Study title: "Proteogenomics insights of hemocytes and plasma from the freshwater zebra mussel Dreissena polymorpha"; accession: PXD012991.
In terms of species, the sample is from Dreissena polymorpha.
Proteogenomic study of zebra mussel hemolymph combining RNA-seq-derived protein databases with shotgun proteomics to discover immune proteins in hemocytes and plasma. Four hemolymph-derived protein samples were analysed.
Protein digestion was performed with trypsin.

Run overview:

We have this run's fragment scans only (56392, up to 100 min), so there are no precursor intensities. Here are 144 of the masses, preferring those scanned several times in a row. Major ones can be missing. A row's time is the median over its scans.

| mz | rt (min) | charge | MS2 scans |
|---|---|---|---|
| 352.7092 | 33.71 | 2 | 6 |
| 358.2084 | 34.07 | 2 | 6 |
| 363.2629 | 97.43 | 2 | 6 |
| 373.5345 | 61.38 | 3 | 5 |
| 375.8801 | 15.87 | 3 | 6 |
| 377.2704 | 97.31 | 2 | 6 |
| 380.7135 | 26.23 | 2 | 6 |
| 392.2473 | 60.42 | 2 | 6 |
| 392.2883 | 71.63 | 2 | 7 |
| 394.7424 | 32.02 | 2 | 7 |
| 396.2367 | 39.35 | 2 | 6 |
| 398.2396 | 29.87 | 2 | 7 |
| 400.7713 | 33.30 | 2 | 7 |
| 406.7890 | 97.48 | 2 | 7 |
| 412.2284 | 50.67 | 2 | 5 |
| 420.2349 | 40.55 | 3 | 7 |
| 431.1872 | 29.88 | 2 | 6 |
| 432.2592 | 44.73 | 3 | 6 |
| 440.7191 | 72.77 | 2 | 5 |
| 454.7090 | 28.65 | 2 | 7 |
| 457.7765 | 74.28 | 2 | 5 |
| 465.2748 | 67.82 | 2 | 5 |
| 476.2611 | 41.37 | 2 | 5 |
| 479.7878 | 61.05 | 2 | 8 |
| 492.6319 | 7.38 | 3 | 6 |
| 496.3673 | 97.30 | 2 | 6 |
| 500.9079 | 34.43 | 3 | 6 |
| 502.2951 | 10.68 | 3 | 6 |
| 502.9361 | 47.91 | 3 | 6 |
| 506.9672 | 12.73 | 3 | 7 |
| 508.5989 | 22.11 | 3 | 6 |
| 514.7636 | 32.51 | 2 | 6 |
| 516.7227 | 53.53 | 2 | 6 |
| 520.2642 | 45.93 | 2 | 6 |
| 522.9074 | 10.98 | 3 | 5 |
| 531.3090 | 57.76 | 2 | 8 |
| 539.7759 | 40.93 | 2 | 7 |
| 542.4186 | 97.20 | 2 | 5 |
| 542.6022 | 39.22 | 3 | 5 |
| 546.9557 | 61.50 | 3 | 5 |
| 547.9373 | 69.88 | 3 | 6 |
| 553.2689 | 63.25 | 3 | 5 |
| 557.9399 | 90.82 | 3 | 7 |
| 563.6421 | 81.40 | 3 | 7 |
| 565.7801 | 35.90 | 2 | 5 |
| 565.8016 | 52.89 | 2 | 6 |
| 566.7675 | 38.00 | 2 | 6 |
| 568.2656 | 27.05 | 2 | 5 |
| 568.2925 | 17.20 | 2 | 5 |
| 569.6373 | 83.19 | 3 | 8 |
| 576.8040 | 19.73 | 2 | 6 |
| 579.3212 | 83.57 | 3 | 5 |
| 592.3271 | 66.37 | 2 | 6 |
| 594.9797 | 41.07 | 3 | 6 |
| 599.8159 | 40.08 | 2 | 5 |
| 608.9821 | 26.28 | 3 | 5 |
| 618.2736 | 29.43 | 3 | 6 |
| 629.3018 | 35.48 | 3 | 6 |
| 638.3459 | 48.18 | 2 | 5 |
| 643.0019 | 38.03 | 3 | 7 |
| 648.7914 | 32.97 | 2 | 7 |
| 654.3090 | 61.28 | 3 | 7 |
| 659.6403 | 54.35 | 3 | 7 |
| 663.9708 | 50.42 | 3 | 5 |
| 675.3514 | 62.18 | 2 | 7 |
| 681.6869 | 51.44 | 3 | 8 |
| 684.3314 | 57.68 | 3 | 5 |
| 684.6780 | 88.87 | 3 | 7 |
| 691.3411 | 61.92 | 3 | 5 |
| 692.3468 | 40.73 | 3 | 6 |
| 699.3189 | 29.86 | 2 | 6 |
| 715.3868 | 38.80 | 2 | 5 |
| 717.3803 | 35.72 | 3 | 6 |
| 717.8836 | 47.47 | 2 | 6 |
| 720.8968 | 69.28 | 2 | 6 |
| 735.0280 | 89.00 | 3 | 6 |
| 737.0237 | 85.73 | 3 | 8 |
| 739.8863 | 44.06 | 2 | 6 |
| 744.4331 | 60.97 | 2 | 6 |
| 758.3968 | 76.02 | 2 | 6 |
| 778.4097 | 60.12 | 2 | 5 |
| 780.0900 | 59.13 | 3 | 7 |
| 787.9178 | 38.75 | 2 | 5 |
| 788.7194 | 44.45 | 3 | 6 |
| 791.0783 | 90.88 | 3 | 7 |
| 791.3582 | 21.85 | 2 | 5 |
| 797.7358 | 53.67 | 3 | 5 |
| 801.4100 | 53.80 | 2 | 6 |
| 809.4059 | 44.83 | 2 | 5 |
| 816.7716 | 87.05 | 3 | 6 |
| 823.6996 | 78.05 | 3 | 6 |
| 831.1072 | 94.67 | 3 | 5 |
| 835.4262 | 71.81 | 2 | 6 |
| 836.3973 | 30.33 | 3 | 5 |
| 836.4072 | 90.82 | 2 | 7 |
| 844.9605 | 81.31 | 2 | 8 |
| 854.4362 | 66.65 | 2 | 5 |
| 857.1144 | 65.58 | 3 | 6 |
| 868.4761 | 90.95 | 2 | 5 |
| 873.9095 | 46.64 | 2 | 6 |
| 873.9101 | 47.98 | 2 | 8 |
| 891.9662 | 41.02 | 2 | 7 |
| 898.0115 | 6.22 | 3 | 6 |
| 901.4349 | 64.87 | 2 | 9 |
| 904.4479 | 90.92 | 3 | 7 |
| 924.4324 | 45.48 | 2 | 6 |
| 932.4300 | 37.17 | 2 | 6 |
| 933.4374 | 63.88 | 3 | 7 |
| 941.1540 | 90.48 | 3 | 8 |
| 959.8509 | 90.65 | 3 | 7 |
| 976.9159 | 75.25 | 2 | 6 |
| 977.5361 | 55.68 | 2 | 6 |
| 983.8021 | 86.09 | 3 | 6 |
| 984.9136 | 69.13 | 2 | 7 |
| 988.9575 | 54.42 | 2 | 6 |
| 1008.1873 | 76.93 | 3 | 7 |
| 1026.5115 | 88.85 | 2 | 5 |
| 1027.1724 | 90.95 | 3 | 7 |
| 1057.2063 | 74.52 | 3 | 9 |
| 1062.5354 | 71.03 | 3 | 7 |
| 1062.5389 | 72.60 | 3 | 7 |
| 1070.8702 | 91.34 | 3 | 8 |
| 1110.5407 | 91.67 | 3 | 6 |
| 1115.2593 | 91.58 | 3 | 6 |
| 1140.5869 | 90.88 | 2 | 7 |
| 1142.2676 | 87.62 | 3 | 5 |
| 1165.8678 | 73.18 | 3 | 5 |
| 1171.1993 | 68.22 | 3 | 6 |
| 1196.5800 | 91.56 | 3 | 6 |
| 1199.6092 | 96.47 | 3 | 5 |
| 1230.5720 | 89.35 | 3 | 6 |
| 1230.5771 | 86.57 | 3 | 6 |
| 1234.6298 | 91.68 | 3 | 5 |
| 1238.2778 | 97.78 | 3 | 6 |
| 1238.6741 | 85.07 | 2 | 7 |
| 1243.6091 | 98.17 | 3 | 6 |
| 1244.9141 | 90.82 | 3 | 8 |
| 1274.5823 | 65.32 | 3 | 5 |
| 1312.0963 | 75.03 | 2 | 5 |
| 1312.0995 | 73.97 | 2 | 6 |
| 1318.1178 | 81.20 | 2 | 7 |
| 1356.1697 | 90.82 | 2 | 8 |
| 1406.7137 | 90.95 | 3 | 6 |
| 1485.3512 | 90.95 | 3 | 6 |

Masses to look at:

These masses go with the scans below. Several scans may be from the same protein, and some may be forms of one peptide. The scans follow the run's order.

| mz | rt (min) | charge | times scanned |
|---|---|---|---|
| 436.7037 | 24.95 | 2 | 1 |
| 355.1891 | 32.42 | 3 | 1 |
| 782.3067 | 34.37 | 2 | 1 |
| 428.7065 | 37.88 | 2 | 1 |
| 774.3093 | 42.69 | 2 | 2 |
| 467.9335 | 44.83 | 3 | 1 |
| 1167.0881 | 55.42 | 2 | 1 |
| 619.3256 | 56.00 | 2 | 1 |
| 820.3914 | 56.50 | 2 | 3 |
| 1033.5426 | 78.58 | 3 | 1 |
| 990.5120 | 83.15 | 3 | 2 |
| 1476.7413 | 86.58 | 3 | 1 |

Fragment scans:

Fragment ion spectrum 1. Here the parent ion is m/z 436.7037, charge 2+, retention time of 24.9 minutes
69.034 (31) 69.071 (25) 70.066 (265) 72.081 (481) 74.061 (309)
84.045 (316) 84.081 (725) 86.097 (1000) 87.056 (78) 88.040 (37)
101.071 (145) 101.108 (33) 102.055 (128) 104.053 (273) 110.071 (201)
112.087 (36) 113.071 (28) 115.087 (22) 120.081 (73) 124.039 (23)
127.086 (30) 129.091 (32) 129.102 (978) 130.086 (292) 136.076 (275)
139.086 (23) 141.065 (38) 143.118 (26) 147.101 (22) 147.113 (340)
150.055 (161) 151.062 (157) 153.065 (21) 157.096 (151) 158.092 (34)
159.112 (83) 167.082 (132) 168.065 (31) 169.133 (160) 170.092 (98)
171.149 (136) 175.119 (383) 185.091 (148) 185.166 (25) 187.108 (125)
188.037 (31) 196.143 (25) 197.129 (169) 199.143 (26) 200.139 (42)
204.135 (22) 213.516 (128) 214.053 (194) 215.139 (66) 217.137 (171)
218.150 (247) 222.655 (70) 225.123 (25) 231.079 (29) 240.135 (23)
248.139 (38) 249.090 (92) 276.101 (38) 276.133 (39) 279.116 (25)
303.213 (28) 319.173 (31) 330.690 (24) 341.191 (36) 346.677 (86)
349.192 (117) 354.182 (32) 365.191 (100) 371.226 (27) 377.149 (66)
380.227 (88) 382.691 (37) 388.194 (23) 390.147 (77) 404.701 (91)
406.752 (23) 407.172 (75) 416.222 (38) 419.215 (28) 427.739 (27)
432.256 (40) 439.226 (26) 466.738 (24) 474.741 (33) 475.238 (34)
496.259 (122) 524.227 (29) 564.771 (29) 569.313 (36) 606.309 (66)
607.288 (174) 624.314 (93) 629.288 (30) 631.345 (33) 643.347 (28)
Best candidate: TM(ox)QFMAK (0.99)
Protein: Transglutaminase-like domain-containing protein (DPMN_165243, A0A9D4EVQ6)
Peak labels: 74.061 a1, 84.045 immonium Q-NH3, 84.081 immonium K-NH3, 101.071 immonium Q, 101.108 immonium K, 104.053 immonium M, 120.081 immonium F, 129.102 y1-H2O, 130.086 y1-NH3, 147.113 y1, 185.091 b2-CH4SO, 200.139 y2-H2O, 218.150 y2, 231.079 b2-H2O, 249.090 b2, 349.192 y3, 377.149 b3, 404.701 prec-CH4SO^2, 496.259 y4, 607.288 y5-NH3, 624.314 y5

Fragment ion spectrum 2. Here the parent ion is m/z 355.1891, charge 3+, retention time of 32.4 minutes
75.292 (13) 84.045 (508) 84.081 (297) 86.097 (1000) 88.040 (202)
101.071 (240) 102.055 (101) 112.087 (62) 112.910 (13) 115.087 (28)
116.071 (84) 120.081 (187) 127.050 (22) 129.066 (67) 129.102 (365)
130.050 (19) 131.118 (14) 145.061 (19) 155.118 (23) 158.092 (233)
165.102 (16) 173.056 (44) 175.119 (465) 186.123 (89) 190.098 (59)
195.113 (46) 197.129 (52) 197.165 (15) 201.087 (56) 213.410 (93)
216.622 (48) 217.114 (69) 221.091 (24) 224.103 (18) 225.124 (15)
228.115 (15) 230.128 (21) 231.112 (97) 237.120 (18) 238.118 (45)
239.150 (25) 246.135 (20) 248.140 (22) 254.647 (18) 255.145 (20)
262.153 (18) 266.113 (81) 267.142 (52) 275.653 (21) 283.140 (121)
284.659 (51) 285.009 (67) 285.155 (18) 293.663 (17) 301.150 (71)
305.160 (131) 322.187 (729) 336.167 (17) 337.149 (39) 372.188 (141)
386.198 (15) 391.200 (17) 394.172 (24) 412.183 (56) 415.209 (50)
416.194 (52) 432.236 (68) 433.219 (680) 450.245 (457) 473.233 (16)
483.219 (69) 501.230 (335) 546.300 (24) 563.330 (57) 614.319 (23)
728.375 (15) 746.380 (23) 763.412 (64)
Best candidate: DGKAELQFR (0.99)
Protein: Transglutaminase-like domain-containing protein (DPMN_165243, A0A9D4EVQ6)
Peak labels: 84.045 immonium E-H2O, 84.081 immonium K-NH3, 86.097 immonium L/I, 88.040 a1, 101.071 immonium Q, 102.055 immonium E, 112.087 immonium R-NH3, 120.081 immonium F, 145.061 a2, 158.092 y1-NH3, 173.056 b2, 175.119 y1, 186.123 internal-GK, 201.087 internal-AE, 217.114 y3-NH3^2, 283.140 b3-H2O, 301.150 b3, 305.160 y2-NH3, 322.187 y2, 372.188 b4, 432.236 y3-H2O, 433.219 y3-NH3, 450.245 y3, 473.233 a5, 483.219 b5-H2O, 501.230 b5, 546.300 y4-NH3, 563.330 y4, 614.319 b6, 746.380 y6-NH3, 763.412 y6

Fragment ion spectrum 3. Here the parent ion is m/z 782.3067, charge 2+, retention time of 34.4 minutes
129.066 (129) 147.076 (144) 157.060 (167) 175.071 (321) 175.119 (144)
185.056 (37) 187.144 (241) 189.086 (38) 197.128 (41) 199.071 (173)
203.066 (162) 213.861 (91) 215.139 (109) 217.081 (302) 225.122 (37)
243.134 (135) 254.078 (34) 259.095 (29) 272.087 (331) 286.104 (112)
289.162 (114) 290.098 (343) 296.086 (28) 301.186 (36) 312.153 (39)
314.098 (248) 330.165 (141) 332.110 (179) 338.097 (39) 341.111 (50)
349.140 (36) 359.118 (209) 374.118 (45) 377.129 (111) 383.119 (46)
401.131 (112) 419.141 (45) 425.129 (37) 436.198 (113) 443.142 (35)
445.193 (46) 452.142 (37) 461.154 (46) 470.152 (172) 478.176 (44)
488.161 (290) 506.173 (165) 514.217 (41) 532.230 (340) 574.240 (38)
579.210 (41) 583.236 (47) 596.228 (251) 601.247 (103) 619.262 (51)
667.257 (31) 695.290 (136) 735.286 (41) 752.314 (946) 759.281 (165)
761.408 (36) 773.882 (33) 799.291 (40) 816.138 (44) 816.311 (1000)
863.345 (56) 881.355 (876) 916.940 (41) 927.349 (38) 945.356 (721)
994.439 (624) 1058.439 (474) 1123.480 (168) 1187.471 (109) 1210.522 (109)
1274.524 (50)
Best candidate: SSDSELEGYC(cam)M(ox)NR (0.99)
Protein: Transglutaminase-like domain-containing protein (DPMN_165243, A0A9D4EVQ6)
Peak labels: 147.076 a2, 157.060 b2-H2O, 175.071 b2, 175.119 y1, 185.056 internal-SD-H2O, 189.086 internal-SE-CO, 199.071 internal-SE-H2O, 203.066 internal-SD, 215.139 internal-EL-CO, 217.081 internal-SE, 225.122 internal-EL-H2O, 243.134 internal-EL, 272.087 b3-H2O, 289.162 y2, 290.098 b3, 312.153 internal-SEL-H2O, 314.098 internal-DSE-H2O, 330.165 internal-SEL, 332.110 internal-DSE, 359.118 b4-H2O, 377.129 b4, 419.141 internal-SDSE, 436.198 y3, 445.193 internal-DSEL, 478.176 a5, 488.161 b5-H2O, 506.173 b5, 532.230 y4-CH4SO, 596.228 y4, 601.247 b6-H2O, 619.262 b6, 695.290 y5-CH4SO, 752.314 y6-CH4SO, 799.291 y6-NH3, 816.311 y6, 881.355 y7-CH4SO, 927.349 y7-H2O, 945.356 y7, 994.439 y8-CH4SO, 1058.439 y8, 1123.480 y9-CH4SO, 1187.471 y9, 1210.522 y10-CH4SO, 1274.524 y10

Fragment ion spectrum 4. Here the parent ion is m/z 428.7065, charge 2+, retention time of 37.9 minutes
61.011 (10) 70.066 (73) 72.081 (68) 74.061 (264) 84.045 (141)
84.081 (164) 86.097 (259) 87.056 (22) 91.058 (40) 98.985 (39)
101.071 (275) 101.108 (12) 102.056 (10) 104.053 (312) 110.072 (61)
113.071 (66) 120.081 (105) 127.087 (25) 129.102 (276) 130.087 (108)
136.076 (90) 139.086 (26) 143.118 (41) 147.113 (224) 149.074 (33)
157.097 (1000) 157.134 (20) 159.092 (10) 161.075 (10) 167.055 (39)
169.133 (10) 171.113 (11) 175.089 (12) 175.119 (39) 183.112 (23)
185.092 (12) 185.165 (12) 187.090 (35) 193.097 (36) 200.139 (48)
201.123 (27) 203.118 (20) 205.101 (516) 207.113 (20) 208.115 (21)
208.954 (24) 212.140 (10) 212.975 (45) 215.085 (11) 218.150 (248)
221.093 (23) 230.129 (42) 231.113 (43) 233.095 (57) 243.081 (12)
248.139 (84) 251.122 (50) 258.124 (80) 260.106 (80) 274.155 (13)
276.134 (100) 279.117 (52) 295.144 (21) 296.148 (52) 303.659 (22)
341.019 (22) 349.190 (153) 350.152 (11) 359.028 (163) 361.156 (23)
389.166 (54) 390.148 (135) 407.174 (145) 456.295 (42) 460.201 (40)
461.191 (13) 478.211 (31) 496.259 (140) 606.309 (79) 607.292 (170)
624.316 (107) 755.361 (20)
Against scan 1, this peptide measures about 15.99 Da lighter. Recurring here: scan 1's y1, y2, y3, y4 and y5. Moved by the same mass: that scan's b2 to 233.095, b3 to 361.156.
Best candidate: TMQFMAK (0.99)
Protein: Transglutaminase-like domain-containing protein (DPMN_165243, A0A9D4EVQ6)
Peak labels: 74.061 a1, 84.045 immonium Q-NH3, 84.081 immonium K-NH3, 101.071 immonium Q, 101.108 immonium K, 104.053 immonium M, 120.081 immonium F, 129.102 y1-H2O, 130.087 y1-NH3, 147.113 y1, 200.139 y2-H2O, 201.123 y2-NH3, 205.101 a2, 215.085 b2-H2O, 218.150 y2, 233.095 b2, 349.190 y3, 350.152 internal-FMA, 361.156 b3, 407.174 internal-MQF, 478.211 internal-QFMA, 496.259 y4, 607.292 y5-NH3, 624.316 y5, 755.361 y6

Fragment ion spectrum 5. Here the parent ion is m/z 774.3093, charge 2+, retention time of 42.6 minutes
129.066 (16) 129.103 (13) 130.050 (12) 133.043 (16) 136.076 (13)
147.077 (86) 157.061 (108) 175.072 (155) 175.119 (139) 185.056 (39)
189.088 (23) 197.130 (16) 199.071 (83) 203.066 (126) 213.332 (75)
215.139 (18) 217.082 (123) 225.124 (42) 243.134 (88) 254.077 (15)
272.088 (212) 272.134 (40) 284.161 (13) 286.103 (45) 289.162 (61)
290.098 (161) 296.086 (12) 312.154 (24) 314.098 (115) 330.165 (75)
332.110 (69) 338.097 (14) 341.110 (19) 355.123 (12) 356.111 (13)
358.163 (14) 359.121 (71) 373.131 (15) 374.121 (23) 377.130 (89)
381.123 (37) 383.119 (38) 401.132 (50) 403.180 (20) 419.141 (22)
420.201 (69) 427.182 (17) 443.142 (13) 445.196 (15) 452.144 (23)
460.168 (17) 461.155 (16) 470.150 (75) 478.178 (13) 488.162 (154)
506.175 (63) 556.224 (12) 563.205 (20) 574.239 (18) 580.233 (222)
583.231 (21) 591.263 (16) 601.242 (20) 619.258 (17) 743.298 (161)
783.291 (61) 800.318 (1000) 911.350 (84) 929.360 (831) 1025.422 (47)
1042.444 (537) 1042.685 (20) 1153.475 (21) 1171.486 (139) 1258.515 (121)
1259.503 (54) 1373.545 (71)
Relative to scan 3, this peptide measures about 15.99 Da lighter. Shared peaks include that scan's b2, b3, b4, b5, b6, y1 and y2. Moved by the same mass: scan 3's y3 to 420.201, y4 to 580.233, y6 to 800.318, y7 to 929.360, y8 to 1042.444.
Best candidate: SSDSELEGYC(cam)MNR (0.99)
Protein: Transglutaminase-like domain-containing protein (DPMN_165243, A0A9D4EVQ6)
Peak labels: 133.043 immonium C(cam), 136.076 immonium Y, 147.077 a2, 157.061 b2-H2O, 175.072 b2, 175.119 y1, 185.056 internal-SD-H2O, 189.088 internal-SE-CO, 199.071 internal-SE-H2O, 203.066 internal-SD, 215.139 internal-EL-CO, 217.082 internal-SE, 225.124 internal-EL-H2O, 243.134 internal-EL, 272.088 b3-H2O, 272.134 y2-NH3, 289.162 y2, 290.098 b3, 312.154 internal-SEL-H2O, 314.098 internal-DSE-H2O, 330.165 internal-SEL, 332.110 internal-DSE, 359.121 b4-H2O, 377.130 b4, 381.123 internal-GYC(cam), 403.180 y3-NH3, 419.141 internal-SDSE, 420.201 y3, 445.196 internal-DSEL, 478.178 a5, 488.162 b5-H2O, 506.175 b5, 563.205 y4-NH3, 580.233 y4, 591.263 a6, 601.242 b6-H2O, 619.258 b6, 743.298 y5, 783.291 y6-NH3, 800.318 y6, 911.350 y7-H2O, 929.360 y7, 1025.422 y8-NH3, 1042.444 y8, 1153.475 y9-H2O, 1171.486 y9, 1258.515 y10, 1373.545 y11

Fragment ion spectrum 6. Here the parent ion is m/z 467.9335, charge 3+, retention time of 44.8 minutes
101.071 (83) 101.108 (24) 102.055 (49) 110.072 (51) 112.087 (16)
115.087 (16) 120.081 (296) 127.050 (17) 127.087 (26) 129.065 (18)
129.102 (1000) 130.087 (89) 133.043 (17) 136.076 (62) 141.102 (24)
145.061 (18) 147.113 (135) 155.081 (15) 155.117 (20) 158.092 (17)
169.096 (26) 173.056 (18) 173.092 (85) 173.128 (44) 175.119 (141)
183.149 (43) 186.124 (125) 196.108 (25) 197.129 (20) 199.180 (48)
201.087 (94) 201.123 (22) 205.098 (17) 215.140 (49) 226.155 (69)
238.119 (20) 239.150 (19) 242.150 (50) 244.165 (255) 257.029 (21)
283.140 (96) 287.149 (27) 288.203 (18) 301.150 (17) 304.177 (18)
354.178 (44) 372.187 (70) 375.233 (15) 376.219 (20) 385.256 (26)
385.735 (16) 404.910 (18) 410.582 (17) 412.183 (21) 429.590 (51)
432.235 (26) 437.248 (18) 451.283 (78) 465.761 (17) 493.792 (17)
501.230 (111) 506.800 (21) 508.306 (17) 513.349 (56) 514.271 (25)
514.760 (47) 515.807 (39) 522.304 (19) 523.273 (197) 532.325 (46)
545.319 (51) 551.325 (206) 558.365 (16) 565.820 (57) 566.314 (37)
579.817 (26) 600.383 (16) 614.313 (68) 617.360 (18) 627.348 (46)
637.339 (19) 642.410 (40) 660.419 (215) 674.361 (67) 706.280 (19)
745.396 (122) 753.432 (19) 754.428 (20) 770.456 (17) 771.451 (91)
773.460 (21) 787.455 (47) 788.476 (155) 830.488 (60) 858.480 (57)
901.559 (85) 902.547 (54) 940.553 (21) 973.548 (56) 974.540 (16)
Compared with scan 2, this peptide measures about 338.23 Da heavier. Recurring here: scan 2's b2, b3, b4, b5 and b6. Shifted by that mass: scan 2's y1 to 513.349 (y4 here), y2 to 660.419 (y5 here), y3 to 788.476 (y6 here), y4 to 901.559 (y7 here).
Best candidate: DGKAELQFRIPK (0.99)
Protein: Transglutaminase-like domain-containing protein (DPMN_165243, A0A9D4EVQ6)
Peak labels: 101.071 immonium Q, 101.108 immonium K, 102.055 immonium E, 112.087 immonium R-NH3, 120.081 immonium F, 129.102 y1-H2O, 130.087 y1-NH3, 145.061 a2, 147.113 y1, 173.056 b2, 173.092 internal-AE-CO, 186.124 internal-GK, 201.087 internal-AE, 226.155 y2-H2O, 242.150 internal-LQ, 244.165 y2, 283.140 b3-H2O, 301.150 b3, 304.177 internal-FR, 354.178 b4-H2O, 372.187 b4, 410.582 y10^3, 429.590 y11^3, 432.235 internal-QFR, 451.283 y7^2, 501.230 b5, 506.800 y8-H2O^2, 513.349 y4, 514.271 b9-H2O^2, 514.760 b9-NH3^2, 515.807 y8^2, 523.273 b9^2, 545.319 internal-LQFR, 551.325 y9^2, 579.817 b10^2, 614.313 b6, 660.419 y5, 771.451 y6-NH3, 788.476 y6, 901.559 y7

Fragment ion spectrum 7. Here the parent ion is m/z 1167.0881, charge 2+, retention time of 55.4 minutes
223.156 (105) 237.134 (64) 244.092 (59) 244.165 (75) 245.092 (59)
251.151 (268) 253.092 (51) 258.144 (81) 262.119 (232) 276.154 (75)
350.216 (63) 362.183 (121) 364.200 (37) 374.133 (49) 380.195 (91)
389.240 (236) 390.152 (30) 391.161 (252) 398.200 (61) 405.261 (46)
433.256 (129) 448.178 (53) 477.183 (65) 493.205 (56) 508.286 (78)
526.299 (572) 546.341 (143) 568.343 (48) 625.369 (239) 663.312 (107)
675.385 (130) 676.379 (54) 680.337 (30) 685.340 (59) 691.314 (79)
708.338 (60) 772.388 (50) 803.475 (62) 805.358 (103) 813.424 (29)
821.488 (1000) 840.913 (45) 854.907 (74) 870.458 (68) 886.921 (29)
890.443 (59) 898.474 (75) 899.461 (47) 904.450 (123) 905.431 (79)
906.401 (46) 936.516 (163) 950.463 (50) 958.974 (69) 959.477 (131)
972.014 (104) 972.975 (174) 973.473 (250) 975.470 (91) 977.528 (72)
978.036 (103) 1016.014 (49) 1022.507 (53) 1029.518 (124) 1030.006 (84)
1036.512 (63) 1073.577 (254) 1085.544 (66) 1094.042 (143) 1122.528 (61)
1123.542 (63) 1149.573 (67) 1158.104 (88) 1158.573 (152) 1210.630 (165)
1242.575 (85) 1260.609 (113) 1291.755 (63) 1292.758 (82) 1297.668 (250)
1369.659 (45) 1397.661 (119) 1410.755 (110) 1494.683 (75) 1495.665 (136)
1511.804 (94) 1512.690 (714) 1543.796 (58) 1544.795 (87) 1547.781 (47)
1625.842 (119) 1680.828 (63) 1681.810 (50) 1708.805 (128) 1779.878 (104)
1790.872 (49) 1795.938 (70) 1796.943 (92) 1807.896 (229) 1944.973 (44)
Best candidate: FNEFGLNTLSHHDPVVHLEK (0.99)
Protein: Transglutaminase-like domain-containing protein (DPMN_165243, A0A9D4EVQ6)
Peak labels: 223.156 internal-HL-CO, 237.134 internal-VH, 244.092 internal-NE, 245.092 b2-NH3, 251.151 internal-HL, 253.092 internal-HD, 258.144 y2-H2O, 262.119 b2, 276.154 y2, 362.183 internal-HLE-H2O, 374.133 b3-NH3, 380.195 internal-HLE, 389.240 y3, 390.152 internal-HHD, 391.161 b3, 433.256 internal-PVVH, 477.183 internal-SHHD, 508.286 y4-H2O, 526.299 y4, 546.341 internal-PVVHL, 625.369 y5, 675.385 internal-PVVHLE, 680.337 a6, 691.314 b6-NH3, 708.338 b6, 803.475 y7-H2O, 813.424 y14^2, 821.488 y7, 854.907 b15^2, 898.474 y16^2, 904.450 b16^2, 905.431 b8-H2O, 906.401 b8-NH3, 936.516 y8, 972.014 y17^2, 972.975 b17^2, 973.473 b17^2+i, 1029.518 b18^2, 1036.512 b9, 1073.577 y9, 1094.042 b19^2, 1123.542 b10, 1158.573 prec-NH3^2, 1210.630 y10, 1242.575 b11-H2O, 1260.609 b11, 1297.668 y11, 1369.659 a12, 1397.661 b12, 1410.755 y12, 1494.683 b13-H2O, 1495.665 b13-NH3, 1511.804 y13, 1512.690 b13, 1625.842 y14, 1708.805 b15, 1779.878 a16, 1790.872 b16-NH3, 1795.938 y16, 1796.943 y16+i, 1807.896 b16

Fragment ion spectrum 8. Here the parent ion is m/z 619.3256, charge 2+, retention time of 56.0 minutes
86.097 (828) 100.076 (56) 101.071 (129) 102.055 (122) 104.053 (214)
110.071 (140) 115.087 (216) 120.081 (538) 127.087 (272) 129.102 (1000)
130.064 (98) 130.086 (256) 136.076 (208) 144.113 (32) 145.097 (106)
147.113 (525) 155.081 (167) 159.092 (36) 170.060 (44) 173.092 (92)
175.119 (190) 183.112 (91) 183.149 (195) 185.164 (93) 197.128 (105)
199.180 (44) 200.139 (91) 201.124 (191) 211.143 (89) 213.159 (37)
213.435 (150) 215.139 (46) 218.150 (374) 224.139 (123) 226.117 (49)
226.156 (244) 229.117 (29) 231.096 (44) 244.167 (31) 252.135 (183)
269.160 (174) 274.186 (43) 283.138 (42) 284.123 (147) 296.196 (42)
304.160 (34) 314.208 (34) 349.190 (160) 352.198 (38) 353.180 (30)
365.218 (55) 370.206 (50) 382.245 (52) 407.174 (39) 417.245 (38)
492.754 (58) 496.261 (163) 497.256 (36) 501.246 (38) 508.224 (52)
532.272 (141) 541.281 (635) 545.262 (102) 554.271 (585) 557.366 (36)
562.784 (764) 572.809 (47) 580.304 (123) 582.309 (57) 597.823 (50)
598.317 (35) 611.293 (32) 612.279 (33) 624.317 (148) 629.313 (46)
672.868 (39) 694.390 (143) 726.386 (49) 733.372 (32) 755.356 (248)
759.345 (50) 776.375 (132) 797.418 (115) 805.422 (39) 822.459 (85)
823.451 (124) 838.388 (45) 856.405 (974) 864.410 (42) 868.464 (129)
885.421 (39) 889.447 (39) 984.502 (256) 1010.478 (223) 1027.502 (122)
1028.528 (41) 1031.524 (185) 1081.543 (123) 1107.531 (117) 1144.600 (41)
Against scan 4, the neutral mass is about 381.24 Da heavier. Shared peaks include scan 4's y1, y2, y3, y4, y5 and y6.
Best candidate: IPK(carb)TMQFMAK (0.80) / (carb)-IPKTMQFMAK (0.05)
These differ only in where the modification sits.
Protein: Transglutaminase-like domain-containing protein (DPMN_165243, A0A9D4EVQ6)
Peak labels (best match): 86.097 immonium L/I, 101.071 immonium Q, 104.053 immonium M, 120.081 immonium F, 129.102 y1-H2O, 130.086 y1-NH3, 147.113 y1, 183.149 a2, 200.139 y2-H2O, 201.124 y2-NH3, 211.143 b2, 218.150 y2, 269.160 internal-PK(carb), 349.190 y3, 352.198 internal-PK(carb)T-H2O, 365.218 b3-NH3, 370.206 internal-PK(carb)T, 382.245 b3, 407.174 internal-MQF, 496.261 y4, 501.246 internal-PK(carb)TM, 508.224 internal-TMQF, 554.271 y9-NH3^2, 562.784 y9^2, 624.317 y5, 755.356 y6, 776.375 internal-PK(carb)TMQF, 838.388 y7-H2O, 856.405 y7, 1010.478 y8-NH3, 1027.502 y8, 1107.531 y9-NH3

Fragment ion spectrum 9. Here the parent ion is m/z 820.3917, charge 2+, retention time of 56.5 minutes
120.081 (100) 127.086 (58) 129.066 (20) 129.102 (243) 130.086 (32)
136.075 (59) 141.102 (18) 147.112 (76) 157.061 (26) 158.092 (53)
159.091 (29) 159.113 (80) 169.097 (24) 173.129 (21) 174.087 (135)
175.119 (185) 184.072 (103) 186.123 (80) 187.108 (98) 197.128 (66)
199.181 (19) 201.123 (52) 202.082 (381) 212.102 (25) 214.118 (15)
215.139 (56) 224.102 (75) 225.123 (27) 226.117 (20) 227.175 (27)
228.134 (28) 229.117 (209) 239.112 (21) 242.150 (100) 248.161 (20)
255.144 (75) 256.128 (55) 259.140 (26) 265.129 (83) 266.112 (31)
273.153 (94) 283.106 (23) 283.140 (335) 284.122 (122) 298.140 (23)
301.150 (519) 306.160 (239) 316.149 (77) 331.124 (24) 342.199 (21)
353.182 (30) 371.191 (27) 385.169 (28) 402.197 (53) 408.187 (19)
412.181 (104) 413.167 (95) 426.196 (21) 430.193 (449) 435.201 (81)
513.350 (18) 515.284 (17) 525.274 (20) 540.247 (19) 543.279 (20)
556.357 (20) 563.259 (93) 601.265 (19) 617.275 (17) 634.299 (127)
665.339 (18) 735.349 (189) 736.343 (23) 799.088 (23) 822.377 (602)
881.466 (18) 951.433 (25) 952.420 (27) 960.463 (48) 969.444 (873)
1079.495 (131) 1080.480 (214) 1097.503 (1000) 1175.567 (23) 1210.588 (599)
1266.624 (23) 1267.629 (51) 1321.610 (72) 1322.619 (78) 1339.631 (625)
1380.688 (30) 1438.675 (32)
Best candidate: NSVEIQFSTAQEMR (0.99)
Protein: Transglutaminase-like domain-containing protein (DPMN_165243, A0A9D4EVQ6)
Peak labels: 120.081 immonium F, 158.092 y1-NH3, 159.113 internal-SV-CO, 169.097 internal-SV-H2O, 174.087 a2, 175.119 y1, 184.072 b2-H2O, 187.108 internal-SV, 201.123 internal-VE-CO, 202.082 b2, 229.117 internal-VE, 242.150 internal-IQ, 273.153 a3, 283.140 b3-H2O, 284.122 b3-NH3, 298.140 internal-SVE-H2O, 301.150 b3, 306.160 y2, 316.149 internal-SVE, 353.182 internal-EIQ-H2O, 371.191 internal-EIQ, 402.197 a4, 412.181 b4-H2O, 413.167 b4-NH3, 430.193 b4, 435.201 y3, 515.284 a5, 540.247 y9-H2O^2, 543.279 b5, 563.259 y4, 617.275 y5-NH3, 634.299 y5, 735.349 y6, 822.377 y7, 951.433 y8-H2O, 952.420 y8-NH3, 969.444 y8, 1079.495 y9-H2O, 1080.480 y9-NH3, 1097.503 y9, 1210.588 y10, 1321.610 y11-H2O, 1322.619 y11-H2O+i, 1339.631 y11

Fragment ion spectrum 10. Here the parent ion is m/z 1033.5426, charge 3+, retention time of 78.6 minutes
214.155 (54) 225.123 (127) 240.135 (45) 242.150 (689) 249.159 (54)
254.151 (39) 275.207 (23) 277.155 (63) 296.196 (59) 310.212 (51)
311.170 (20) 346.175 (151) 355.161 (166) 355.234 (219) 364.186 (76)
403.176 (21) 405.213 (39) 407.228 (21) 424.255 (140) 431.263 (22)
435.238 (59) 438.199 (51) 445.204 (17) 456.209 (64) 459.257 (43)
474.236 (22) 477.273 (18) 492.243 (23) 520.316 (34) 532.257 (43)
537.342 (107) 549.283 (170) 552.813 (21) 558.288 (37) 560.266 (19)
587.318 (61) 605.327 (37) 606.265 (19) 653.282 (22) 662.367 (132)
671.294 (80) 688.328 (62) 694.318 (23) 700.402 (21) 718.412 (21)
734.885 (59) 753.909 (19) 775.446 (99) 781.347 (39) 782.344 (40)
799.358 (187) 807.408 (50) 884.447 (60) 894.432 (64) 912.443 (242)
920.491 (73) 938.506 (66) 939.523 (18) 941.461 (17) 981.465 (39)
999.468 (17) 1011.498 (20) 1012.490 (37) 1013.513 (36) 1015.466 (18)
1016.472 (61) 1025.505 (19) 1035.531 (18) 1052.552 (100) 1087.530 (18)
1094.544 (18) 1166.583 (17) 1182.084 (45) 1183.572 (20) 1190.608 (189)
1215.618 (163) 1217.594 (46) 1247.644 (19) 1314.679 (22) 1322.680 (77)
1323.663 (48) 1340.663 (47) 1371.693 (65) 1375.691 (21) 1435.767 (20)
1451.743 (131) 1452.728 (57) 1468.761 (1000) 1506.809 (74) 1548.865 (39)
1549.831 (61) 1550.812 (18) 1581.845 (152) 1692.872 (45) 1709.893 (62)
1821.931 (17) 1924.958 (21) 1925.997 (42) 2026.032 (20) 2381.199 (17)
Best candidate: LQLYSIPAADTSQQLPGVYNYLINC(cam)KK via the M+1 peak (0.99)
Protein: Transglutaminase-like domain-containing protein (DPMN_165243, A0A9D4EVQ6)
Peak labels: 214.155 a2, 225.123 b2-NH3, 240.135 internal-PAA, 242.150 b2, 249.159 internal-LY-CO, 254.151 internal-PGV, 275.207 y2, 277.155 internal-LY, 346.175 internal-LYS-H2O, 355.161 internal-PAAD, 355.234 b3, 364.186 internal-LYS, 403.176 internal-NC(cam)K, 405.213 internal-QLY, 435.238 y3, 445.204 internal-TSQQ, 456.209 internal-PAADT, 477.273 internal-LYSI, 492.243 internal-QLYS, 532.257 y4-NH3, 549.283 y4, 587.318 b5-H2O, 605.327 b5, 662.367 y5, 694.318 internal-PGVYNY, 700.402 b6-H2O, 718.412 b6, 734.885 y12^2, 775.446 y6, 938.506 y7, 939.523 b9-H2O, 1013.513 y17^2, 1035.531 y8-NH3, 1052.552 y8, 1182.084 y21-NH3^2, 1190.608 y21^2, 1215.618 y9, 1314.679 y10, 1371.693 y11, 1451.743 y12-NH3, 1468.761 y12, 1581.845 y13, 1692.872 y14-NH3, 1709.893 y14, 1924.958 y16, 2026.032 y17

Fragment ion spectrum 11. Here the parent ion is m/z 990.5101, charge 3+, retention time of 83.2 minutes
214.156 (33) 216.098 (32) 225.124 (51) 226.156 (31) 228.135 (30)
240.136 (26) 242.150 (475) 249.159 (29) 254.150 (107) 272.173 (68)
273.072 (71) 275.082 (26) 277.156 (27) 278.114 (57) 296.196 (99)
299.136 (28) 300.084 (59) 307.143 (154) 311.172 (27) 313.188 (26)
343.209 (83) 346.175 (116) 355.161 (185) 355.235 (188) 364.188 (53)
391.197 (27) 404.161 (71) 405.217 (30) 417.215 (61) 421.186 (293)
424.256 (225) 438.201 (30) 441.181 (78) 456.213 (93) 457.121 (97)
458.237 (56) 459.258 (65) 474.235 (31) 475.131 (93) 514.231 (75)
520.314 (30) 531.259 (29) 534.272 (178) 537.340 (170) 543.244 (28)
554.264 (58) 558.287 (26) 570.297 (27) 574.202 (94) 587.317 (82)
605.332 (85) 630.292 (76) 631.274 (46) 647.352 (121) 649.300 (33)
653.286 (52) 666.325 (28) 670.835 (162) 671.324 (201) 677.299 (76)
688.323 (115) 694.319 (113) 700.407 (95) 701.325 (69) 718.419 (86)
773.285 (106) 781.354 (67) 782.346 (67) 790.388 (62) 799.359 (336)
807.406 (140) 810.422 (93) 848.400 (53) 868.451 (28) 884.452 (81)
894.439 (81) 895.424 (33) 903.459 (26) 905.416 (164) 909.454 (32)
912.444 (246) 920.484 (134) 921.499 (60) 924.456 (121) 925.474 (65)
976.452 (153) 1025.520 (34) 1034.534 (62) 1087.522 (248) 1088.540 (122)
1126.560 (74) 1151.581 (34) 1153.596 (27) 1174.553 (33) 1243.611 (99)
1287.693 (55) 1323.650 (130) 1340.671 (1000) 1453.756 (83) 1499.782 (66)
Best candidate: LQLYSIPAADTSQQLPGVYNYLINC(cam)K (0.99)
Protein: Transglutaminase-like domain-containing protein (DPMN_165243, A0A9D4EVQ6)
Peak labels: 214.156 a2, 216.098 internal-SQ, 225.124 b2-NH3, 228.135 internal-IN, 240.136 internal-PAA, 242.150 b2, 249.159 internal-LY-CO, 254.150 internal-PGV, 275.082 internal-NC(cam), 277.156 internal-LY, 278.114 internal-YN, 307.143 y2, 346.175 internal-LYS-H2O, 355.161 internal-PAAD, 355.235 b3, 364.188 internal-LYS, 391.197 internal-NYL, 404.161 y3-NH3, 405.217 internal-QLY, 417.215 internal-PGVY, 421.186 y3, 441.181 internal-YNY, 456.213 internal-PAADT, 531.259 internal-PGVYN, 534.272 y4, 543.244 internal-PAADTS, 554.264 internal-YNYL, 587.317 b5-H2O, 605.332 b5, 647.352 y5, 670.835 y11^2, 694.319 internal-PGVYNY, 700.407 b6-H2O, 718.419 b6, 810.422 y6, 924.456 y7, 1087.522 y8, 1126.560 y20^2, 1243.611 y10, 1323.650 y11-NH3, 1340.671 y11, 1453.756 y12

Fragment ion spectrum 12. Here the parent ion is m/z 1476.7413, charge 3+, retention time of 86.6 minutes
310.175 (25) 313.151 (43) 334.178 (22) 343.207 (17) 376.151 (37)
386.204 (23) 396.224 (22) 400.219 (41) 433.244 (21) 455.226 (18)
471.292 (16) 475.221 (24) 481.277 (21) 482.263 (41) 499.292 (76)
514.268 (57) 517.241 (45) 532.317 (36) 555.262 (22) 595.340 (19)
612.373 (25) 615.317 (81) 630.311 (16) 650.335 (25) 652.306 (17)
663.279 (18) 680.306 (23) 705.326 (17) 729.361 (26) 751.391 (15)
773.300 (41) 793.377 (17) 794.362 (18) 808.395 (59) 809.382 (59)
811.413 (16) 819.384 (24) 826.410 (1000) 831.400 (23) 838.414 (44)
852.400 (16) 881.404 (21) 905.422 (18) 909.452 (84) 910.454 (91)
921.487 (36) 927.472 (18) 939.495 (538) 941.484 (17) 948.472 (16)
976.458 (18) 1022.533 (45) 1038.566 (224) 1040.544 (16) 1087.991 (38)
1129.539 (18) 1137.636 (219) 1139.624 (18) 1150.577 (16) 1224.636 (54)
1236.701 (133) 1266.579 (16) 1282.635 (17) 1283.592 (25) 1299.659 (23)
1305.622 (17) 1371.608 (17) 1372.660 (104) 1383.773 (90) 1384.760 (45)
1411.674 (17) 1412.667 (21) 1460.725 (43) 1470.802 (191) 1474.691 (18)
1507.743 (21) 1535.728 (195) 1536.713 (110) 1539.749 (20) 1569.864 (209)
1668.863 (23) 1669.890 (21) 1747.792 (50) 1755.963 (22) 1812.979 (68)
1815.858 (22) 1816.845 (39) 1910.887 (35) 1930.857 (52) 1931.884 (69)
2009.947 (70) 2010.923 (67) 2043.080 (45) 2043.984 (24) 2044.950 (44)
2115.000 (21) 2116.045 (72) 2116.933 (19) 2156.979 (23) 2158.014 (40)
Best candidate: VTANLIDAESDKDYPDYVFTQTQGSVVSFVVVLPNTGFYK via the M+1 peak (0.85) / VTANLIDAESDKDYPDYVFTQTQ(deam)GSVVSFVVVLPNTGFYK (0.10)
The extra dalton could be deamidation or an isotope peak.
Protein: Transglutaminase-like domain-containing protein (DPMN_165243, A0A9D4EVQ6)
Peak labels (best match): 310.175 y2, 313.151 internal-PNT, 334.178 internal-VSF, 376.151 internal-DYP, 386.204 b4, 400.219 internal-TANL, 433.244 internal-VVSF, 471.292 a5, 475.221 internal-PDYV, 481.277 b5-H2O, 482.263 b5-NH3, 499.292 b5, 514.268 y4, 517.241 internal-PNTGF, 595.340 b6-NH3, 612.373 b6, 615.317 y5, 680.306 internal-PNTGFY, 729.361 y6, 808.395 y7-H2O, 809.382 y7-NH3, 826.410 y7, 909.452 b9-H2O, 910.454 b9-NH3, 921.487 y8-H2O, 927.472 b9, 939.495 y8, 1038.566 y9, 1129.539 b11, 1137.636 y10, 1236.701 y11, 1371.608 b25-NH3^2, 1372.660 b13, 1383.773 y12, 1470.802 y13, 1535.728 b14, 1569.864 y14, 1747.792 b16, 1755.963 y16, 1812.979 y17, 1910.887 b17, 2009.947 b18, 2156.979 b19

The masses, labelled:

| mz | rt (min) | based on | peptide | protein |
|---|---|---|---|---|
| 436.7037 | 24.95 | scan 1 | TM(ox)QFMAK | Transglutaminase-like domain-containing protein (A0A9D4EVQ6) |
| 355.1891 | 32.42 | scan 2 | DGKAELQFR | Transglutaminase-like domain-containing protein (A0A9D4EVQ6) |
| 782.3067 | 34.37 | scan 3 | SSDSELEGYC(cam)M(ox)NR | Transglutaminase-like domain-containing protein (A0A9D4EVQ6) |
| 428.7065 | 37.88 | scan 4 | TMQFMAK | Transglutaminase-like domain-containing protein (A0A9D4EVQ6) |
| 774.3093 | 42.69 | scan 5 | SSDSELEGYC(cam)MNR | Transglutaminase-like domain-containing protein (A0A9D4EVQ6) |
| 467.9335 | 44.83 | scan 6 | DGKAELQFRIPK | Transglutaminase-like domain-containing protein (A0A9D4EVQ6) |
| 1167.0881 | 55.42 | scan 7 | FNEFGLNTLSHHDPVVHLEK | Transglutaminase-like domain-containing protein (A0A9D4EVQ6) |
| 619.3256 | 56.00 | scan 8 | IPK(carb)TMQFMAK (site uncertain) | Transglutaminase-like domain-containing protein (A0A9D4EVQ6) |
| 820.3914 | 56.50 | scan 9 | NSVEIQFSTAQEMR | Transglutaminase-like domain-containing protein (A0A9D4EVQ6) |
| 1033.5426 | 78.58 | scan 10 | LQLYSIPAADTSQQLPGVYNYLINC(cam)KK via the M+1 peak | Transglutaminase-like domain-containing protein (A0A9D4EVQ6) |
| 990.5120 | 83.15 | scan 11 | LQLYSIPAADTSQQLPGVYNYLINC(cam)K | Transglutaminase-like domain-containing protein (A0A9D4EVQ6) |
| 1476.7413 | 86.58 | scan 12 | VTANLIDAESDKDYPDYVFTQTQGSVVSFVVVLPNTGFYK via the M+1 peak | Transglutaminase-like domain-containing protein (A0A9D4EVQ6) |

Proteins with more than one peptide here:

- Scans 1, 2, 3, 4, 5, 6, 7, 8, 9, 10, 11 and 12: 10 peptides of Transglutaminase-like domain-containing protein (DPMN_165243, A0A9D4EVQ6). These scans cover residues 993-1011, 1017-1029 and 1096-1196 of its 1299 residues.